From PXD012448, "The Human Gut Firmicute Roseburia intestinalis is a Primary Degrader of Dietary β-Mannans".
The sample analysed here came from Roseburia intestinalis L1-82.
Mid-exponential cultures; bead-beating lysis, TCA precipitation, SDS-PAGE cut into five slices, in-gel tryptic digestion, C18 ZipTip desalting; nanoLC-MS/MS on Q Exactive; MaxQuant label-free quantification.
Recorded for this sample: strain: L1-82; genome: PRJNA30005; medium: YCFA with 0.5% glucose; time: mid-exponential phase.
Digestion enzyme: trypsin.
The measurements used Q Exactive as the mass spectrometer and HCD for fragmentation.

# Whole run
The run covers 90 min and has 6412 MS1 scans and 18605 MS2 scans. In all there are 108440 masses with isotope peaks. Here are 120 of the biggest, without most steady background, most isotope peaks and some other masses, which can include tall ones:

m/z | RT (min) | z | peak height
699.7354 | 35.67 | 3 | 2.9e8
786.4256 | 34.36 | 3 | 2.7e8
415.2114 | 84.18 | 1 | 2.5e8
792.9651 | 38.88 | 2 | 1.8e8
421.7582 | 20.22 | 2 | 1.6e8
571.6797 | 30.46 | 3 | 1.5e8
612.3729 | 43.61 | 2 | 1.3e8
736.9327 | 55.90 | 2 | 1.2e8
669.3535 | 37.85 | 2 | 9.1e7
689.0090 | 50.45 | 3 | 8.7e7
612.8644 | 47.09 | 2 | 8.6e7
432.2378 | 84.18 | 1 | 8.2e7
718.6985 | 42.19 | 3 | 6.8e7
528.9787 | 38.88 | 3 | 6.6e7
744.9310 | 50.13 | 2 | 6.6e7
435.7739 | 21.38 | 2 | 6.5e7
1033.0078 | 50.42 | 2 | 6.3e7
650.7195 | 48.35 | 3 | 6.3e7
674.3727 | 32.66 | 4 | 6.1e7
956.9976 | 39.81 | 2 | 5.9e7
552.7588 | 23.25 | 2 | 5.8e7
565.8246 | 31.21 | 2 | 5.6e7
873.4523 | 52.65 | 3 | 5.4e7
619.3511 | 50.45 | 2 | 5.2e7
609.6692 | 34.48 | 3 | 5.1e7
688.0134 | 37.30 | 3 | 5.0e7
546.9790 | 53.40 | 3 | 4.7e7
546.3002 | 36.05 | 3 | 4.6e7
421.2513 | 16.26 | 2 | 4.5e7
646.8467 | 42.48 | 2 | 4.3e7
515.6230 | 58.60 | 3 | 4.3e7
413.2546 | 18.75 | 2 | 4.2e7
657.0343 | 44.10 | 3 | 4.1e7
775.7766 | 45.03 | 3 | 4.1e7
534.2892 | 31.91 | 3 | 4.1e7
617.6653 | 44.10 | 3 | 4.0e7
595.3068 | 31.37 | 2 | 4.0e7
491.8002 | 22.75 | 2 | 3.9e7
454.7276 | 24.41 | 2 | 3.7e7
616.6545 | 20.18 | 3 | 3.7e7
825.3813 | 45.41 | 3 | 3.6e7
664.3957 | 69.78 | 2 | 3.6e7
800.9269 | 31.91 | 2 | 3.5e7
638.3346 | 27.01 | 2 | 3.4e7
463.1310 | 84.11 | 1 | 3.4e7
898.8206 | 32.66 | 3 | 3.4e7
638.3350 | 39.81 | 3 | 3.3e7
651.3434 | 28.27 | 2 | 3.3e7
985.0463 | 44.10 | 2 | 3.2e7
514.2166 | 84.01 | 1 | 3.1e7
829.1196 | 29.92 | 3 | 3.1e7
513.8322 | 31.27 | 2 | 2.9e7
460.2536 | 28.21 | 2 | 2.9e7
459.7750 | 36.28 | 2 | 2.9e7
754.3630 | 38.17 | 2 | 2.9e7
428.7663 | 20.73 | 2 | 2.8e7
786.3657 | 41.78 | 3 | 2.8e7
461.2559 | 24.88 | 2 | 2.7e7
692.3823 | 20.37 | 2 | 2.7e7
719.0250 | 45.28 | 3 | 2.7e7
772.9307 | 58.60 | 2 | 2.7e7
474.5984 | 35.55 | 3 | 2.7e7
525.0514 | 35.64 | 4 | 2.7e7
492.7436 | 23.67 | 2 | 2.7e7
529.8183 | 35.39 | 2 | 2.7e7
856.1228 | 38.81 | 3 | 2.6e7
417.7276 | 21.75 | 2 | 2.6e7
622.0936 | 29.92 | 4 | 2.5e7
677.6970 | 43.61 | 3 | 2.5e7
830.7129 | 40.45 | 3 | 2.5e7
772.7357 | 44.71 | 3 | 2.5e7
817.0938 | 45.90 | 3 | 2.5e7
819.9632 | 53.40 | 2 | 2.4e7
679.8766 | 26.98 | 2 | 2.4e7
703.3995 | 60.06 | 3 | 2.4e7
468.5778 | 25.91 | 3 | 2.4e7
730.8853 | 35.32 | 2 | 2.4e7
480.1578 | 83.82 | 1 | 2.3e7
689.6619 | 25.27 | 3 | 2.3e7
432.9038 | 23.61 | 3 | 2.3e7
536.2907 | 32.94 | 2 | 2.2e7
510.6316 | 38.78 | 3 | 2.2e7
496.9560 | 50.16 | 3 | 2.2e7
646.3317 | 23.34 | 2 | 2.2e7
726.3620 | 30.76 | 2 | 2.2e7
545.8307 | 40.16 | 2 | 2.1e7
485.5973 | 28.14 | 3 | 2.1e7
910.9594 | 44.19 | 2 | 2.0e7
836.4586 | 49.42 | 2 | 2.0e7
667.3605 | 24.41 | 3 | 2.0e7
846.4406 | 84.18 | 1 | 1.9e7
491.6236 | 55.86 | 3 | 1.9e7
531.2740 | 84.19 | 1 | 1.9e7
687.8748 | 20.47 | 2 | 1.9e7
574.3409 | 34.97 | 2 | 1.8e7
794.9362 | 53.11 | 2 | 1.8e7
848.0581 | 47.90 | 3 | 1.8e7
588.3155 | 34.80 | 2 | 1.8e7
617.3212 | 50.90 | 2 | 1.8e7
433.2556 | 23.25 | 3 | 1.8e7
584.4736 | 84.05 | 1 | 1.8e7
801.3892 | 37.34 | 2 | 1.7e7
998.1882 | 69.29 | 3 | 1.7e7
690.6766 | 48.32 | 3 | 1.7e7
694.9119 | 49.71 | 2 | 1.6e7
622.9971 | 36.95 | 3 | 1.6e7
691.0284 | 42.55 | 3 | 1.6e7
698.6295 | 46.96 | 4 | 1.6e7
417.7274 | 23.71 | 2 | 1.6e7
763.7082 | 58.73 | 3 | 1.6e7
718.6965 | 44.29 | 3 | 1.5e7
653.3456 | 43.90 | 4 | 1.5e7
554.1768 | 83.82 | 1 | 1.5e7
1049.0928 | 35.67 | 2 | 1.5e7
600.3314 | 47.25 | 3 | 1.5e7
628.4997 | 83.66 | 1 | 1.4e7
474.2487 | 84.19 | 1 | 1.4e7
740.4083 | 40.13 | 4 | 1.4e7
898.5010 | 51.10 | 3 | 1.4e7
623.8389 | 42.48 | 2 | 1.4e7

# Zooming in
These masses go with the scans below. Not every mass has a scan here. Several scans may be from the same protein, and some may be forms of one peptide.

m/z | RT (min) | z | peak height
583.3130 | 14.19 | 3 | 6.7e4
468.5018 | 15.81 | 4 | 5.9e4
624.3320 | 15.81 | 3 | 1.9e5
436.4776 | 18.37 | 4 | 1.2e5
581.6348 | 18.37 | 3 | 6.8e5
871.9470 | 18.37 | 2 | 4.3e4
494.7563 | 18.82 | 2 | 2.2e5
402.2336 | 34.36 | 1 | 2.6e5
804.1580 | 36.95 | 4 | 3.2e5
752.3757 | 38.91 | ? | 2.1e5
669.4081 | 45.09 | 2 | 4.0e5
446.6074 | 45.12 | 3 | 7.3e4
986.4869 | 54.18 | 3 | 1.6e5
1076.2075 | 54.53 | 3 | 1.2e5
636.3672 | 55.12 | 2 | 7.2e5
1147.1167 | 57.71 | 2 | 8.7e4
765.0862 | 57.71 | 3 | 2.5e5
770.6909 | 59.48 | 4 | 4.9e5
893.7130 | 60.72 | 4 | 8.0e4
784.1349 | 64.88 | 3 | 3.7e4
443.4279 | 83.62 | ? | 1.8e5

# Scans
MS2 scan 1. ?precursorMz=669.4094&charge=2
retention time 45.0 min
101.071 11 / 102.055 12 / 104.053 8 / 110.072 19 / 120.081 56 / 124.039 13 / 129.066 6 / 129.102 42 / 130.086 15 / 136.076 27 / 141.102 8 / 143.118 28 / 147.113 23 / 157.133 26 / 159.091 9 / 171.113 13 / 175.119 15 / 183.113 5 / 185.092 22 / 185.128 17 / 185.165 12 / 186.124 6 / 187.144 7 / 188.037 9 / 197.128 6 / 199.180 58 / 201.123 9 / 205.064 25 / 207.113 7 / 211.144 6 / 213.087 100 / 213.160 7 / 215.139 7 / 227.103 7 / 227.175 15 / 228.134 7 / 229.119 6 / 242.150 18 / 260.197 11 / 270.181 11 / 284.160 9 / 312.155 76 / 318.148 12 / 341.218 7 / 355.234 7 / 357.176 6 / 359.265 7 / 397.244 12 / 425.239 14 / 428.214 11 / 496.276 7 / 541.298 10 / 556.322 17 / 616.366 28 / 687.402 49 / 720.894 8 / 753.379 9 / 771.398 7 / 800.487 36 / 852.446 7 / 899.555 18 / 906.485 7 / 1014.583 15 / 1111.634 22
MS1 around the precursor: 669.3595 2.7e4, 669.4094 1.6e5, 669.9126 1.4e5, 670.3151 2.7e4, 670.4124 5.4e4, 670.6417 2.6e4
Assigned peaks: imm(E) = 102.055 | y1-H2O = 129.102 | y1-NH3 = 130.086 | y1 = 147.113 | a2 = 199.180 | b2 = 227.175 | internal IAG = 242.150 | y2 = 260.197 | internal PDV = 312.155 | internal VIAG = 341.218 | internal GAEV = 357.176 | y3 = 359.265 | internal LPDV = 425.239 | internal PDVIA = 496.276 | y11^2+ = 556.322 | y6 = 616.366 | y7 = 687.402 | y8 = 800.487 | y9 = 899.555 | y10 = 1014.583 | y11 = 1111.634
Proposed sequence: LLPDVIAGAEVIK (high)
From: Pyrrolidone-carboxylate peptidase (pcp, C7G5Z8)

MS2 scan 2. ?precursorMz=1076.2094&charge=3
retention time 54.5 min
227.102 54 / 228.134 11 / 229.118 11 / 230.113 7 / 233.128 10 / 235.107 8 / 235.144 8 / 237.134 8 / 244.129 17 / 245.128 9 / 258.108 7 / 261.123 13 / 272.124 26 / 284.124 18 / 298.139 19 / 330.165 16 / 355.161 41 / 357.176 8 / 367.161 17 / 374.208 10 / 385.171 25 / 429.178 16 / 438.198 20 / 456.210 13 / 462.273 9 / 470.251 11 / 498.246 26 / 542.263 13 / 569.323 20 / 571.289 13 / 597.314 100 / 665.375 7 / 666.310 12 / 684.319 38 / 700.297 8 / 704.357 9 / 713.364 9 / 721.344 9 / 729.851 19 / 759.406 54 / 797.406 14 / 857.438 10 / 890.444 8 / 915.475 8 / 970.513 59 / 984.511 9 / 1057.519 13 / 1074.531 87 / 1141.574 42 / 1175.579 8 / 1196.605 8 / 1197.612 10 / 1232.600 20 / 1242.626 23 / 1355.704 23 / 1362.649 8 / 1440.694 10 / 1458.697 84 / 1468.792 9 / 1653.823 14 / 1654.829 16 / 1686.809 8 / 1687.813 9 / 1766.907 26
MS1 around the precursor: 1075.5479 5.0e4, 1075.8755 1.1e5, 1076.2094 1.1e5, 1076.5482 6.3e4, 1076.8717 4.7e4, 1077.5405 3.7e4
Assigned peaks: internal PE = 227.102 | internal LD = 229.118 | internal QT = 230.113 | internal PY-CO = 233.128 | internal VH = 237.134 | internal EQ = 258.108 | internal PY = 261.123 | internal PEG = 284.124 | internal PAE = 298.139 | internal TLD = 330.165 | internal PEQ = 355.161 | internal PYL = 374.208 | internal PEGT = 385.171 | internal MPAE = 429.178 | internal PEQT = 456.210 | y4 = 462.273 | a5 = 470.251 | b5 = 498.246 | internal PAEMI = 542.263 | b6 = 597.314 | internal PEQTLD = 684.319 | b13-H2O^2+ = 704.357 | b13^2+ = 713.364 | y14-NH3^2+ = 721.344 | y14^2+ = 729.851 | y7 = 759.406 | y8 = 890.444 | b9 = 970.513 | y10 = 1074.531 | y11 = 1175.579 | b11 = 1196.605 | b11 isotope = 1197.612 | y12 = 1232.600 | y14-H2O = 1440.694 | y14 = 1458.697 | b15 = 1653.823 | b15 isotope = 1654.829 | y16 = 1686.809 | y16 isotope = 1687.813 | b16 = 1766.907
Proposed sequence: GGFVHVPYLPEQTLDLPEGTPSMPAEMIAK isolated at M+2 (high)
From: Pyrrolidone-carboxylate peptidase (pcp, C7G5Z8)

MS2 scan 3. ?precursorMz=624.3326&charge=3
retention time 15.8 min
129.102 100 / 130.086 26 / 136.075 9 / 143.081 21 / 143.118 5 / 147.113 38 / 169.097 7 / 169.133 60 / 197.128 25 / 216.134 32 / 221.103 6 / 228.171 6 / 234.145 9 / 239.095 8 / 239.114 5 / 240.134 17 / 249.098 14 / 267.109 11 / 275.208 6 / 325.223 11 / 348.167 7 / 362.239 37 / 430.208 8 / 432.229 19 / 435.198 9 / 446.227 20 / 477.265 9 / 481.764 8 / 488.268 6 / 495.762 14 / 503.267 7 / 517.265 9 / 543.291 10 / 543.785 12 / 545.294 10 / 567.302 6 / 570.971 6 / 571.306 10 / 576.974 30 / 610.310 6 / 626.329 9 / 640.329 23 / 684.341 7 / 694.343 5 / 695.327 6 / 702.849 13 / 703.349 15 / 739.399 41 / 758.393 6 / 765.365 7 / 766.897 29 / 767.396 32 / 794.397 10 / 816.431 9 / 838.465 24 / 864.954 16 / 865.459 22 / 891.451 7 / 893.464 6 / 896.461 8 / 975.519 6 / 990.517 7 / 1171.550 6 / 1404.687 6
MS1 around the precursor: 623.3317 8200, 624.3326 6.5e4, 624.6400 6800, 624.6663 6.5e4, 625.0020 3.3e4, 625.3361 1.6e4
Assigned peaks: y1-H2O = 129.102 | y1-NH3 = 130.086 | imm(Y) = 136.075 | b2 = 143.081 | y1 = 147.113 | b3 = 240.134 | y2 = 275.208 | internal PVK = 325.223 | y3 = 362.239 | internal KWD = 430.208 | y4 = 477.265 | y8^2+ = 488.268 | b9^2+ = 517.265 | y9-H2O^2+ = 543.291 | y9-NH3^2+ = 543.785 | y14^3+ = 576.974 | internal PVKWD = 626.329 | y5 = 640.329 | y11^2+ = 702.849 | y11^2+ isotope = 703.349 | y6 = 739.399 | y12^2+ = 766.897 | y12^2+ isotope = 767.396 | y13^2+ = 816.431 | y7 = 838.465 | y14^2+ = 864.954 | y14^2+ isotope = 865.459 | b8 = 896.461 | y8 = 975.519 | y11 = 1404.687
Proposed sequence: AAPVKWDQHVVYDSKK (high)
From: Arginine biosynthesis bifunctional protein ArgJ (argJ, C7GEI1)

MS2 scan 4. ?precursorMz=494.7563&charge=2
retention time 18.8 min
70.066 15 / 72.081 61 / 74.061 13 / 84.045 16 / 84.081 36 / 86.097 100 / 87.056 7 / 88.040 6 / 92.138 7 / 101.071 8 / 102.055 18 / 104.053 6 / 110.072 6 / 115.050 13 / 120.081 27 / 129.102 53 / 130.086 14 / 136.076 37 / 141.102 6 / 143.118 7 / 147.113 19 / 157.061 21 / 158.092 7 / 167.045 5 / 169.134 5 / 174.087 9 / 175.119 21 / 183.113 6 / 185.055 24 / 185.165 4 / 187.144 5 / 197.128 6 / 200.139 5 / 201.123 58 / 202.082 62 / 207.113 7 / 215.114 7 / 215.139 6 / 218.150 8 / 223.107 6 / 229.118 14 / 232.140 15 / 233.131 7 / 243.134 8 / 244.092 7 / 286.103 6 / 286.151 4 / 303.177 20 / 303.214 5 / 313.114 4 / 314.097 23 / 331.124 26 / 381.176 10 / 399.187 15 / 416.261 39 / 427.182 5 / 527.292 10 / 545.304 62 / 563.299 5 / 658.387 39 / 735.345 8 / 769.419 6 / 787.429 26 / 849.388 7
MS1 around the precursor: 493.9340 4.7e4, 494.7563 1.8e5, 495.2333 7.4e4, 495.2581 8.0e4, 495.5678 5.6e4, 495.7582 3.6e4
Assigned peaks: imm(E-H2O) = 84.045 | imm(L/I) = 86.097 | imm(N) = 87.056 | imm(E) = 102.055 | y1-NH3 = 158.092 | a2 = 174.087 | y1 = 175.119 | b2-NH3 = 185.055 | b2 = 202.082 | y2-NH3 = 215.114 | internal EL-CO = 215.139 | y2 = 232.140 | internal EL = 243.134 | internal NE = 244.092 | y3-NH3 = 286.151 | y3 = 303.177 | b3-H2O = 313.114 | b3-NH3 = 314.097 | b3 = 331.124 | y4 = 416.261 | b4-NH3 = 427.182 | y5-H2O = 527.292 | y5 = 545.304 | y6 = 658.387 | y7-H2O = 769.419 | y7 = 787.429
Proposed sequence: SNELELAGR (high)
From: Uncharacterized protein (ROSINTL182_08619, C7GFB4)

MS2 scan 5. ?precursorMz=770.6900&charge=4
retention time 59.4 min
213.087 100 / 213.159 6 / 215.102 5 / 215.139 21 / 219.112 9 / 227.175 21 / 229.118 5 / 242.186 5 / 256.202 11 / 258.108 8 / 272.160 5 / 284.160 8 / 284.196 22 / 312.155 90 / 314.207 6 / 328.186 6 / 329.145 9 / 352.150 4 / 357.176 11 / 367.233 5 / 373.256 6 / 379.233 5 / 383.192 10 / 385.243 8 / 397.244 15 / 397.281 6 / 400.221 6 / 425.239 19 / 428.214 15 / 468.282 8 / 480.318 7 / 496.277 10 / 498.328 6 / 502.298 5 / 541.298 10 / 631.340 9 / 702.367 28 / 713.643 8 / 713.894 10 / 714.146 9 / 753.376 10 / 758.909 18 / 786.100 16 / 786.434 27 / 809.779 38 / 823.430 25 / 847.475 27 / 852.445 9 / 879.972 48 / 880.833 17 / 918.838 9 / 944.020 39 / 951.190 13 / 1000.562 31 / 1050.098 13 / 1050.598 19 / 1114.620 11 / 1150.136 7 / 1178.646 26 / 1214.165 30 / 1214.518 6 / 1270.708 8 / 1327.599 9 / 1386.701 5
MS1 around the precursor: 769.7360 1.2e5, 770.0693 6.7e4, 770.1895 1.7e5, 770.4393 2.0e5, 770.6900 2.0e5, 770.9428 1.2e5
Assigned peaks: internal PD = 213.087 | internal VI = 213.159 | internal DV = 215.102 | b2 = 227.175 | internal EV = 229.118 | internal IK = 242.186 | internal GAE = 258.108 | internal VIA = 284.196 | internal PDV = 312.155 | internal DVI = 328.186 | internal AGAE = 329.145 | internal GAEV = 357.176 | y3 = 373.256 | internal LPDV = 425.239 | internal PDVIA = 496.277 | y4 = 502.298 | y5 = 631.340 | y12^2+ = 702.367 | y26^4+ = 713.643 | y26^4+ isotope = 713.894 | y26^4+ 2nd isotope = 714.146 | y13^2+ = 758.909 | y21^3+ = 786.100 | y21^3+ isotope = 786.434 | y22^3+ = 809.779 | y14^2+ = 823.430 | y23^3+ = 847.475 | y15^2+ = 879.972 | y25^3+ = 918.838 | y16^2+ = 944.020 | y26^3+ = 951.190 | y17^2+ = 1000.562 | y18^2+ = 1050.098 | y18^2+ isotope = 1050.598 | y19^2+ = 1114.620 | y20^2+ = 1150.136 | y21^2+ = 1178.646 | y22^2+ = 1214.165 | y23^2+ = 1270.708 | y12-NH3 = 1386.701
Proposed sequence: LLPDVIAGAEVIKIEIPTVFGRDEEVVR isolated at M+2 (high)
From: Pyrrolidone-carboxylate peptidase (pcp, C7G5Z8)

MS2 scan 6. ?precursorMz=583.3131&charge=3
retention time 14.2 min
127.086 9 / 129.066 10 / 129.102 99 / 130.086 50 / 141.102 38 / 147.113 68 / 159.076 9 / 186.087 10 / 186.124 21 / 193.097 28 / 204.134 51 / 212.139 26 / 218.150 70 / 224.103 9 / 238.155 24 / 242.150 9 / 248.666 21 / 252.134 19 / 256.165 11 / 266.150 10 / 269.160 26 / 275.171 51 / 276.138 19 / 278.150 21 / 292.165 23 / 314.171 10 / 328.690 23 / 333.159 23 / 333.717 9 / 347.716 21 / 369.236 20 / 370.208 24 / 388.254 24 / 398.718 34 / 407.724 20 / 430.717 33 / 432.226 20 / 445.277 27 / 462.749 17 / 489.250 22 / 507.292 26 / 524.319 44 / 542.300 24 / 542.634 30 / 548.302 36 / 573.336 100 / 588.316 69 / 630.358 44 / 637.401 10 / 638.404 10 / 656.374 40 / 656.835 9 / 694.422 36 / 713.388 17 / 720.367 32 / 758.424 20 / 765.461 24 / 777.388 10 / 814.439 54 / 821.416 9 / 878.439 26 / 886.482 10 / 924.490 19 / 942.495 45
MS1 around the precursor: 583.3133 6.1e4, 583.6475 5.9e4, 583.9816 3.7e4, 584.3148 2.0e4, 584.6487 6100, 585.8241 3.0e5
Assigned peaks: none made
Proposed sequence: no confident match

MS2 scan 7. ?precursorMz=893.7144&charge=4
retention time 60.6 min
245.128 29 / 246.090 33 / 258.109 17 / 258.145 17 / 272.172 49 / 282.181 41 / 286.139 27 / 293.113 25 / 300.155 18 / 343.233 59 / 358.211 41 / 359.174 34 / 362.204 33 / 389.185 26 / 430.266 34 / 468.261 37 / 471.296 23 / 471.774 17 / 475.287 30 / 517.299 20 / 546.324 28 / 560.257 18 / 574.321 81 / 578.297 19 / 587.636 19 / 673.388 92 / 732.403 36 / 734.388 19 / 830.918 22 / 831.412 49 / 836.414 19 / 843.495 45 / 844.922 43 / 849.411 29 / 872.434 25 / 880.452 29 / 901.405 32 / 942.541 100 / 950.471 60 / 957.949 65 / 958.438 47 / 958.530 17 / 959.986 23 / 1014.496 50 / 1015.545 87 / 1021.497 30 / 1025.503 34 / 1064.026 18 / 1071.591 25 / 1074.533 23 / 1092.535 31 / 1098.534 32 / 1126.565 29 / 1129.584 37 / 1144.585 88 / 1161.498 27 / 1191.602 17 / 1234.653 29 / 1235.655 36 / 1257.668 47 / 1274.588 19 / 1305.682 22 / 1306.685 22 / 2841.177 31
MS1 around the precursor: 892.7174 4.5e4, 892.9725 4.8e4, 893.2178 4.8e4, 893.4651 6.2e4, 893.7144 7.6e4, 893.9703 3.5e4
Assigned peaks: none made
Proposed sequence: no peptide assigned

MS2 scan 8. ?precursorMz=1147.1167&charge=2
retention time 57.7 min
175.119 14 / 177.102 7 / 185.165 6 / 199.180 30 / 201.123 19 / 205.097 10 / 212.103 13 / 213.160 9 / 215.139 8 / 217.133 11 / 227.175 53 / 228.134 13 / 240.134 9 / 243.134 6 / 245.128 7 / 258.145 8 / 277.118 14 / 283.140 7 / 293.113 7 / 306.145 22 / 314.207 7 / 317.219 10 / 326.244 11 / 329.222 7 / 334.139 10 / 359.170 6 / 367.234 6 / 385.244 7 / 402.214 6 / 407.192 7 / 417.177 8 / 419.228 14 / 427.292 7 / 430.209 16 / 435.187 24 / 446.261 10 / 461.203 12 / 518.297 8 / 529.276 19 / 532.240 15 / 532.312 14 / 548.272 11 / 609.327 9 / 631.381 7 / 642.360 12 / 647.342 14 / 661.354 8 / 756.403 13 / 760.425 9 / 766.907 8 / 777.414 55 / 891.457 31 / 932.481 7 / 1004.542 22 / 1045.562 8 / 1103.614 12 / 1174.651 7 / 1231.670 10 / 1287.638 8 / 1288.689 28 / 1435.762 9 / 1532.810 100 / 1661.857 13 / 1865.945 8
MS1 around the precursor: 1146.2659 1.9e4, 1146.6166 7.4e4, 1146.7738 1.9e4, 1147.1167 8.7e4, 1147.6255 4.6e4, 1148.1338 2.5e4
Assigned peaks: internal GF-CO = 177.102 | internal LV-CO = 185.165 | a2 = 199.180 | internal VT = 201.123 | internal GF = 205.097 | internal NP = 212.103 | internal LV = 213.160 | internal PF-CO = 217.133 | b2 = 227.175 | internal IN = 228.134 | internal VTG-H2O = 240.134 | internal PF = 245.128 | internal VTG = 258.145 | internal FE = 277.118 | internal NPA = 283.140 | internal YE = 293.113 | internal TGF = 306.145 | internal LVT = 314.207 | y3 = 317.219 | b3 = 326.244 | internal GFE = 334.139 | internal PFGG = 359.170 | b4 = 427.292 | internal PFGGA = 430.209 | internal TGFE = 435.187 | y4 = 446.261 | internal PAYE = 461.203 | internal PFGGAV = 529.276 | internal PAYEA = 532.240 | y5 = 609.327 | b6 = 631.381 | b7 = 760.425 | y15^2+ = 766.907 | y7 = 777.414 | y8 = 891.457 | b9 = 1004.542 | y10 = 1103.614 | y11 = 1174.651 | y12 = 1231.670 | b13 = 1288.689 | y14 = 1435.762 | y15 = 1532.810 | y16 = 1661.857 | y18 = 1865.945
Proposed sequence: ILVTGFEPFGGAVINPAYEAVK isolated at M+1 (high)
From: Pyrrolidone-carboxylate peptidase (pcp, C7G5Z8)

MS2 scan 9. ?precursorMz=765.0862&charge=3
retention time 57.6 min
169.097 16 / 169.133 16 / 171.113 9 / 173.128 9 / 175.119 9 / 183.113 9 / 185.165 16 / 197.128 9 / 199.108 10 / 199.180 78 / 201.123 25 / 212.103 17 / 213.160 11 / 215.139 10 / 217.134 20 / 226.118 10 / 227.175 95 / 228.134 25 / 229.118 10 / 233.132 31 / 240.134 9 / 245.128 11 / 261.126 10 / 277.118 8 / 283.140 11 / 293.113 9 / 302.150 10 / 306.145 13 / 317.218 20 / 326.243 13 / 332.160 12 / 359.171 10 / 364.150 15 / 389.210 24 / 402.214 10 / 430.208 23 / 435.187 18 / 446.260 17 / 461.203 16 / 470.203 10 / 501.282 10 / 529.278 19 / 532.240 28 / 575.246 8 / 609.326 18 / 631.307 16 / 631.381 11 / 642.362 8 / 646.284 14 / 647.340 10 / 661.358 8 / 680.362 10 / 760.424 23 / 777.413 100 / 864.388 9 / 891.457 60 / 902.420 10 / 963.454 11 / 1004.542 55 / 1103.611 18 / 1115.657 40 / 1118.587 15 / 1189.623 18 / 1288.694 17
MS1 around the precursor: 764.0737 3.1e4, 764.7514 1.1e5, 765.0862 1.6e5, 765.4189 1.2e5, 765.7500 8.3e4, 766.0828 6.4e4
Assigned peaks: internal PA = 169.097 | internal AV = 171.113 | internal VT-CO = 173.128 | internal VT-H2O = 183.113 | internal LV-CO = 185.165 | a2 = 199.180 | internal VT = 201.123 | internal NP = 212.103 | internal LV = 213.160 | internal PF-CO = 217.134 | b2 = 227.175 | internal IN = 228.134 | internal PF = 245.128 | internal FE = 277.118 | internal NPA = 283.140 | internal YE = 293.113 | internal PFG = 302.150 | internal TGF = 306.145 | y3 = 317.218 | b3 = 326.243 | internal PAY = 332.160 | internal PFGG = 359.171 | internal AYE = 364.150 | y7^2+ = 389.210 | internal PFGGA = 430.208 | internal TGFE = 435.187 | y4 = 446.260 | internal PAYE = 461.203 | internal PFGGAV = 529.278 | internal PAYEA = 532.240 | y5 = 609.326 | internal PAYEAV = 631.307 | b6 = 631.381 | y6 = 680.362 | b7 = 760.424 | y7 = 777.413 | y8 = 891.457 | b9 = 1004.542 | y10 = 1103.611 | b11 = 1118.587 | b12 = 1189.623 | b13 = 1288.694
Proposed sequence: ILVTGFEPFGGAVINPAYEAVK isolated at M+1 (high)
From: Pyrrolidone-carboxylate peptidase (pcp, C7G5Z8)

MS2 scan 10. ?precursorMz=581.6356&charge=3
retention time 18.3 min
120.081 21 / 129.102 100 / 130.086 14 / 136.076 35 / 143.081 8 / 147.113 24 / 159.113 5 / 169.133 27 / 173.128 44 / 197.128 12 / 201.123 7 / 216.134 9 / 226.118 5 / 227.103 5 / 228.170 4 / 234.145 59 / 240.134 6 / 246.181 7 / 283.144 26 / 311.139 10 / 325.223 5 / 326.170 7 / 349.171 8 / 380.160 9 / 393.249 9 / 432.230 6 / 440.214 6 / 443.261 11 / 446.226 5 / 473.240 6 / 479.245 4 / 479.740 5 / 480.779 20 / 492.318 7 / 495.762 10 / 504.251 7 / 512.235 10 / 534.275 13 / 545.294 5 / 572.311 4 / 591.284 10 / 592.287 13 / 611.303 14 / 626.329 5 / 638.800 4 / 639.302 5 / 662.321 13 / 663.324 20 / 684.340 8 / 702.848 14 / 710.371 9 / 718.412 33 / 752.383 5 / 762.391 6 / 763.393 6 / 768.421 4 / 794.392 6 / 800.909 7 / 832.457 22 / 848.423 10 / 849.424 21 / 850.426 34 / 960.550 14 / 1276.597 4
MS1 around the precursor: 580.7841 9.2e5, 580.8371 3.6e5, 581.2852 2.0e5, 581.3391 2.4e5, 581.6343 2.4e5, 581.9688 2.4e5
Against scan 3, this peptide measures about 128.09 Da lighter. Shared peaks include scan 3's b2, b3 and y1. Shifted by that mass: that scan's y3 to 234.145 (y2 here), y4 to 349.171 (y3 here), y5 to 512.235 (y4 here), y6 to 611.303 (y5 here), y7 to 710.371 (y6 here).
Assigned peaks: y1-H2O = 129.102 | y1-NH3 = 130.086 | imm(Y) = 136.076 | b2 = 143.081 | y1 = 147.113 | y2-H2O = 216.134 | y2 = 234.145 | b3 = 240.134 | internal PVK = 325.223 | y3 = 349.171 | y8-H2O^2+ = 479.245 | y4 = 512.235 | y13^3+ = 534.275 | y5 = 611.303 | internal PVKWD = 626.329 | y10^2+ = 638.800 | y10^2+ isotope = 639.302 | y11^2+ = 702.848 | y6 = 710.371 | y12^2+ = 752.383 | y13^2+ = 800.909 | y10 = 1276.597
Proposed sequence: AAPVKWDQHVVYDSK (high)
From: Arginine biosynthesis bifunctional protein ArgJ (argJ, C7GEI1)

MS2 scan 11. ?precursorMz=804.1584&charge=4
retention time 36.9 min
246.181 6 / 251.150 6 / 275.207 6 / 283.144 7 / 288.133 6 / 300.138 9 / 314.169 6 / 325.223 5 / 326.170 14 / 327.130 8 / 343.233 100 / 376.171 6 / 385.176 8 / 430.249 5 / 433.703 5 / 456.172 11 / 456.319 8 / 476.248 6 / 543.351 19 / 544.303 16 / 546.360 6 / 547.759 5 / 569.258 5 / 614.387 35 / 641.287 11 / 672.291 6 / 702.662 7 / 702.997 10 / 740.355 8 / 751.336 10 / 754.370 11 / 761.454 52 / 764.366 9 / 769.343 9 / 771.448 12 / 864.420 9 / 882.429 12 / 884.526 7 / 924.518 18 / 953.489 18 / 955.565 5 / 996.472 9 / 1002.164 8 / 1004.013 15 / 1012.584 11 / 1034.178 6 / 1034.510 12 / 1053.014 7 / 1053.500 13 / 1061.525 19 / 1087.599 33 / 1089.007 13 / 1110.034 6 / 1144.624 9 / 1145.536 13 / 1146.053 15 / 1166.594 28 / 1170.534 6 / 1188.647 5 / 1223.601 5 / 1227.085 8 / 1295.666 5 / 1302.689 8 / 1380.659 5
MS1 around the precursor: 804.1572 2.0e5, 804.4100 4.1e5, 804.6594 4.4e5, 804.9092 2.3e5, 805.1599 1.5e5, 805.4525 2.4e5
Assigned peaks: y2 = 246.181 | y3-H2O = 325.223 | b3 = 326.170 | internal PDN = 327.130 | y3 = 343.233 | internal PDNE = 456.172 | y4 = 456.319 | y5 = 543.351 | b5 = 569.258 | y6 = 614.387 | internal PDNEGK = 641.287 | b20^3+ = 740.355 | b7 = 754.370 | y7 = 761.454 | b8-H2O = 864.420 | b8 = 882.429 | y8 = 924.518 | y17^2+ = 953.489 | y18^2+ = 1004.013 | y28^3+ = 1034.178 | y28^3+ isotope = 1034.510 | b19^2+ = 1053.014 | y19^2+ = 1061.525 | b20^2+ = 1110.034 | b21^2+ = 1145.536 | y21^2+ = 1166.594 | b22^2+ = 1227.085 | y12 = 1295.666
Proposed sequence: IPDNEGKQPLDTPIREDGENAYFASLPVK (high)
From: Pyrrolidone-carboxylate peptidase (pcp, C7G5Z8)

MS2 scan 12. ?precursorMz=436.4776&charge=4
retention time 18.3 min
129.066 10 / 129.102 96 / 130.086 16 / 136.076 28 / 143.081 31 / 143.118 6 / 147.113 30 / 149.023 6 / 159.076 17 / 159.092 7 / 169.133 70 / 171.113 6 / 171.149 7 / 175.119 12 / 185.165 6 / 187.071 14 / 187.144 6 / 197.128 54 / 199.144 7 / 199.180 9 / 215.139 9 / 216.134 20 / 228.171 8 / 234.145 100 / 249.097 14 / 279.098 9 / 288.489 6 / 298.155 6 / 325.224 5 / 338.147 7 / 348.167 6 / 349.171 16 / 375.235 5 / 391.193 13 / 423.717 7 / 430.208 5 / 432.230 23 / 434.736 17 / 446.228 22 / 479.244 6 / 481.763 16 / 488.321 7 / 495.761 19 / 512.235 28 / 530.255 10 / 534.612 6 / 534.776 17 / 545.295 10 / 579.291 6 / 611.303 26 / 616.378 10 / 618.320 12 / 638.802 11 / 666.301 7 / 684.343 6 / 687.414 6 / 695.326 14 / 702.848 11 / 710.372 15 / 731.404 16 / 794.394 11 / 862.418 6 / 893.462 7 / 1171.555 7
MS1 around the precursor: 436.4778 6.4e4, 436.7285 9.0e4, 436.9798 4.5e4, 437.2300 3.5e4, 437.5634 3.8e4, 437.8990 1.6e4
The same neutral mass as scan 10, in a different charge state and at about the same time. Shared peaks include that scan's y1, y2, y3, y4, y5, y6, y10^2+ and y11^2+.
Assigned peaks: y1-H2O = 129.102 | y1-NH3 = 130.086 | imm(Y) = 136.076 | b2 = 143.081 | y1 = 147.113 | imm(W) = 159.092 | y2-H2O = 216.134 | y2 = 234.145 | internal PVK = 325.224 | y3 = 349.171 | internal KWD = 430.208 | y8-H2O^2+ = 479.244 | y4 = 512.235 | y5 = 611.303 | y10^2+ = 638.802 | y11^2+ = 702.848 | y6 = 710.372
Proposed sequence: AAPVKWDQHVVYDSK (high)
From: Arginine biosynthesis bifunctional protein ArgJ (argJ, C7GEI1)
Another precursor seems to contribute: DAAQIISR [z=2] - y1 = 175.119 | b2 = 187.071 | y3 = 375.235 | y4 = 488.321 | y5 = 616.378 | y6 = 687.414

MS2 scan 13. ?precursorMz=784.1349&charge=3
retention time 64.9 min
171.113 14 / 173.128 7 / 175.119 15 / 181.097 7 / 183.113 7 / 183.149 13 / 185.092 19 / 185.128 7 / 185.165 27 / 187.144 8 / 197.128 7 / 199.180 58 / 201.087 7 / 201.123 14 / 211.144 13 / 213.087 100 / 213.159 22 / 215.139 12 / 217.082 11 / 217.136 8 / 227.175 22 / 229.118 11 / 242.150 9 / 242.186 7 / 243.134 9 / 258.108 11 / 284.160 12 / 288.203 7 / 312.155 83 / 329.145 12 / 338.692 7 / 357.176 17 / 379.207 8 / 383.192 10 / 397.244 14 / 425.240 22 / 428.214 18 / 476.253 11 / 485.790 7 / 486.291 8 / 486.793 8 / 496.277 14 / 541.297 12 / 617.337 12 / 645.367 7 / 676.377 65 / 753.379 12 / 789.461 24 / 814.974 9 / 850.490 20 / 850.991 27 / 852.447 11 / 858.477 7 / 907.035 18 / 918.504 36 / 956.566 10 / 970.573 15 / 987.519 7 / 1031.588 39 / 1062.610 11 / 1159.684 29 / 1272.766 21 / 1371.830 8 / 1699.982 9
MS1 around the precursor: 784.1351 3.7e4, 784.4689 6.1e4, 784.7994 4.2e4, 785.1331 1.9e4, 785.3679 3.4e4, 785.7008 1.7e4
Against scan 1, this peptide measures about 1012.58 Da heavier. Recurring here: scan 1's b2. Moved by the same mass, divided by the ion's charge: scan 1's y1 to 1159.684 (y10 here), y2 to 1272.766 (y11 here), y3 to 1371.830 (y12 here), y7 to 1699.982 (y16 here), y11^2+ to 1062.610 (y20^2+ here).
Assigned peaks: y1 = 175.119 | a2 = 199.180 | b2 = 227.175 | internal IAG = 242.150 | internal GAE = 258.108 | internal PDV = 312.155 | internal AGAE = 329.145 | y6^2+ = 338.692 | internal GAEV = 357.176 | y3 = 379.207 | internal LPDV = 425.240 | internal PDVIA = 496.277 | y6 = 676.377 | y7 = 789.461 | y15^2+ = 814.974 | y17^2+ = 907.035 | y8 = 918.504 | y18^2+ = 956.566 | y9 = 1031.588 | y20^2+ = 1062.610 | y10 = 1159.684 | y11 = 1272.766 | y12 = 1371.830 | y16 = 1699.982
Proposed sequence: LLPDVIAGAEVIKIEIPTVFGR (high)
From: Pyrrolidone-carboxylate peptidase (pcp, C7G5Z8)

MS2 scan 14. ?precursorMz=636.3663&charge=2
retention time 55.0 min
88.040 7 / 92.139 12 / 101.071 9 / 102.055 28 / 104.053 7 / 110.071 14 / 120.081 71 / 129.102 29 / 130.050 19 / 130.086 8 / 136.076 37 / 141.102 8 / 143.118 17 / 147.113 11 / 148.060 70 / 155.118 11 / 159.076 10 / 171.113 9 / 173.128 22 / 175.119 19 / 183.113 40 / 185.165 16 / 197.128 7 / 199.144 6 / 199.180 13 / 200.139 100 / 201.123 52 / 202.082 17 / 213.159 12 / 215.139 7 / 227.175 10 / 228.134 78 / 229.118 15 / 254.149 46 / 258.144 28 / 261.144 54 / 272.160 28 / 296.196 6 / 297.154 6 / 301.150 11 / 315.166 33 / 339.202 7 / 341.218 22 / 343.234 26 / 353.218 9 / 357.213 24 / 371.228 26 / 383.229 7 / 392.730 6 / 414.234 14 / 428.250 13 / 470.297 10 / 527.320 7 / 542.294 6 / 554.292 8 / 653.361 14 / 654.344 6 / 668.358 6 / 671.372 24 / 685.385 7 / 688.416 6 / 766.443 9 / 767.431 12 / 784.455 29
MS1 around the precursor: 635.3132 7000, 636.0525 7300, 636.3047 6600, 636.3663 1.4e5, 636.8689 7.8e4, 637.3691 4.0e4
Assigned peaks: imm(E) = 102.055 | y1-H2O = 130.050 | y1 = 148.060 | a2 = 173.128 | b2-H2O = 183.113 | b2 = 201.123 | b3-H2O = 254.149 | internal SAV = 258.144 | y2 = 261.144 | b3 = 272.160 | internal SNL-H2O = 297.154 | internal VSN = 301.150 | internal SNL = 315.166 | internal NLI = 341.218 | a4 = 343.234 | b4-H2O = 353.218 | internal SAVV = 357.213 | b4 = 371.228 | internal VSNL = 414.234 | internal SNLI = 428.250 | b5 = 470.297 | b7-H2O = 653.361 | b7-NH3 = 654.344 | b7 = 671.372 | b8-H2O = 766.443 | b8-NH3 = 767.431 | b8 = 784.455
Proposed sequence: ISAVVSNLINIE (high)
From: Uncharacterized protein (ROSINTL182_08619, C7GFB4)

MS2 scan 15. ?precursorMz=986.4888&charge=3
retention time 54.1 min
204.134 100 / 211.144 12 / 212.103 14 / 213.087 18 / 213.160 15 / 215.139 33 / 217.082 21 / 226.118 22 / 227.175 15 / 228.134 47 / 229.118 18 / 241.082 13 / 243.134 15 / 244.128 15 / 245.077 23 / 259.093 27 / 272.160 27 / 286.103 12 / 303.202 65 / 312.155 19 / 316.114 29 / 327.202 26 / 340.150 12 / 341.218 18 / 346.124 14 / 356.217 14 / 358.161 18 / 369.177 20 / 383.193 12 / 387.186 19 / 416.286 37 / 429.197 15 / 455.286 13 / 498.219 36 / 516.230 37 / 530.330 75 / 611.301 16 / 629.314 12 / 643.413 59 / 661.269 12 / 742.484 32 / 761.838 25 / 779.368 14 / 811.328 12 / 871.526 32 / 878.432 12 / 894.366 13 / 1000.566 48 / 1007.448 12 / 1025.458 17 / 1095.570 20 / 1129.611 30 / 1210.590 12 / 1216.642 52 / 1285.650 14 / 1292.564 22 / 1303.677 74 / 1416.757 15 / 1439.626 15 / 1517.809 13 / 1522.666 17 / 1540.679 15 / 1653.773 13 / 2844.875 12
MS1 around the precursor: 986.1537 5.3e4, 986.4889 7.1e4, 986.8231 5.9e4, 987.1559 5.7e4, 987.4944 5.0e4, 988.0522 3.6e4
Assigned peaks: y2 = 204.134 | internal VI = 213.160 | internal TL = 215.139 | internal SE = 217.082 | internal IN = 228.134 | internal EV = 229.118 | internal EE-H2O = 241.082 | internal EI = 243.134 | internal DK = 244.128 | internal DE = 245.077 | internal EE = 259.093 | b3 = 272.160 | y3 = 303.202 | internal ADE = 316.114 | internal VIN = 327.202 | internal DEI-H2O = 340.150 | internal INL = 341.218 | internal SEE = 346.124 | internal DEI = 358.161 | b4-H2O = 369.177 | b4 = 387.186 | y4 = 416.286 | internal IADE = 429.197 | b5-H2O = 498.219 | b5 = 516.230 | y5 = 530.330 | b6-H2O = 611.301 | b6 = 629.314 | y6 = 643.413 | y7 = 742.484 | b14-H2O^2+ = 761.838 | y8 = 871.526 | y9 = 1000.566 | y10 = 1129.611 | y11 = 1216.642 | b12 = 1292.564 | y12 = 1303.677 | y13 = 1416.757 | b13 = 1439.626 | y14 = 1517.809 | b14-H2O = 1522.666 | b14 = 1540.679 | b15 = 1653.773
Proposed sequence: SIADEIGM[Oxidation]DKSEFTLSSEEEVINLVGK isolated at M+1 (high)
From: Uncharacterized protein (ROSINTL182_08619, C7GFB4)

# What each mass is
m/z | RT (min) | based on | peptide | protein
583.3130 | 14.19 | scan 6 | unknown | -
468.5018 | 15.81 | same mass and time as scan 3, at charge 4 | AAPVKWDQHVVYDSKK | argJ
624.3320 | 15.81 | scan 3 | AAPVKWDQHVVYDSKK | argJ
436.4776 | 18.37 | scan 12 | AAPVKWDQHVVYDSK | argJ
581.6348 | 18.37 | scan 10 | AAPVKWDQHVVYDSK | argJ
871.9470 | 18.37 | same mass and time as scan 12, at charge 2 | AAPVKWDQHVVYDSK | argJ
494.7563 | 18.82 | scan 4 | SNELELAGR | Uncharacterized protein (C7GFB4)
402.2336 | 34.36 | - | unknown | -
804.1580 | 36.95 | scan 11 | IPDNEGKQPLDTPIREDGENAYFASLPVK | pcp
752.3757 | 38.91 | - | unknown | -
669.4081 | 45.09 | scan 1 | LLPDVIAGAEVIK | pcp
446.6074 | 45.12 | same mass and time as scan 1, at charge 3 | LLPDVIAGAEVIK | pcp
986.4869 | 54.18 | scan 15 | SIADEIGM[Oxidation]DKSEFTLSSEEEVINLVGK isolated at M+1 | Uncharacterized protein (C7GFB4)
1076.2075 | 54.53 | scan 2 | GGFVHVPYLPEQTLDLPEGTPSMPAEMIAK isolated at M+2 | pcp
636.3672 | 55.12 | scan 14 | ISAVVSNLINIE | Uncharacterized protein (C7GFB4)
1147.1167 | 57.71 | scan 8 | ILVTGFEPFGGAVINPAYEAVK isolated at M+1 | pcp
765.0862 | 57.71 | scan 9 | ILVTGFEPFGGAVINPAYEAVK isolated at M+1 | pcp
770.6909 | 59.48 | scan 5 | LLPDVIAGAEVIKIEIPTVFGRDEEVVR isolated at M+2 | pcp
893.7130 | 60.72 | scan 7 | unknown | -
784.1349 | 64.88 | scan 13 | LLPDVIAGAEVIKIEIPTVFGR | pcp
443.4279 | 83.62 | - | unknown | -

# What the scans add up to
- Scans 1, 2, 5, 8, 9, 11 and 13: 6 peptides of Pyrrolidone-carboxylate peptidase (pcp, C7G5Z8). These scans cover residues 19-68, 105-133 and 177-206 of its 230 residues.
- Scans 3, 10 and 12: 2 peptides of Arginine biosynthesis bifunctional protein ArgJ (argJ, C7GEI1). These scans cover residues 71-86 of its 425 residues.
- Scans 4, 14 and 15: 3 peptides of Uncharacterized protein (ROSINTL182_08619, C7GFB4). These scans cover residues 53-61, 119-145 and 152-163 of its 163 residues.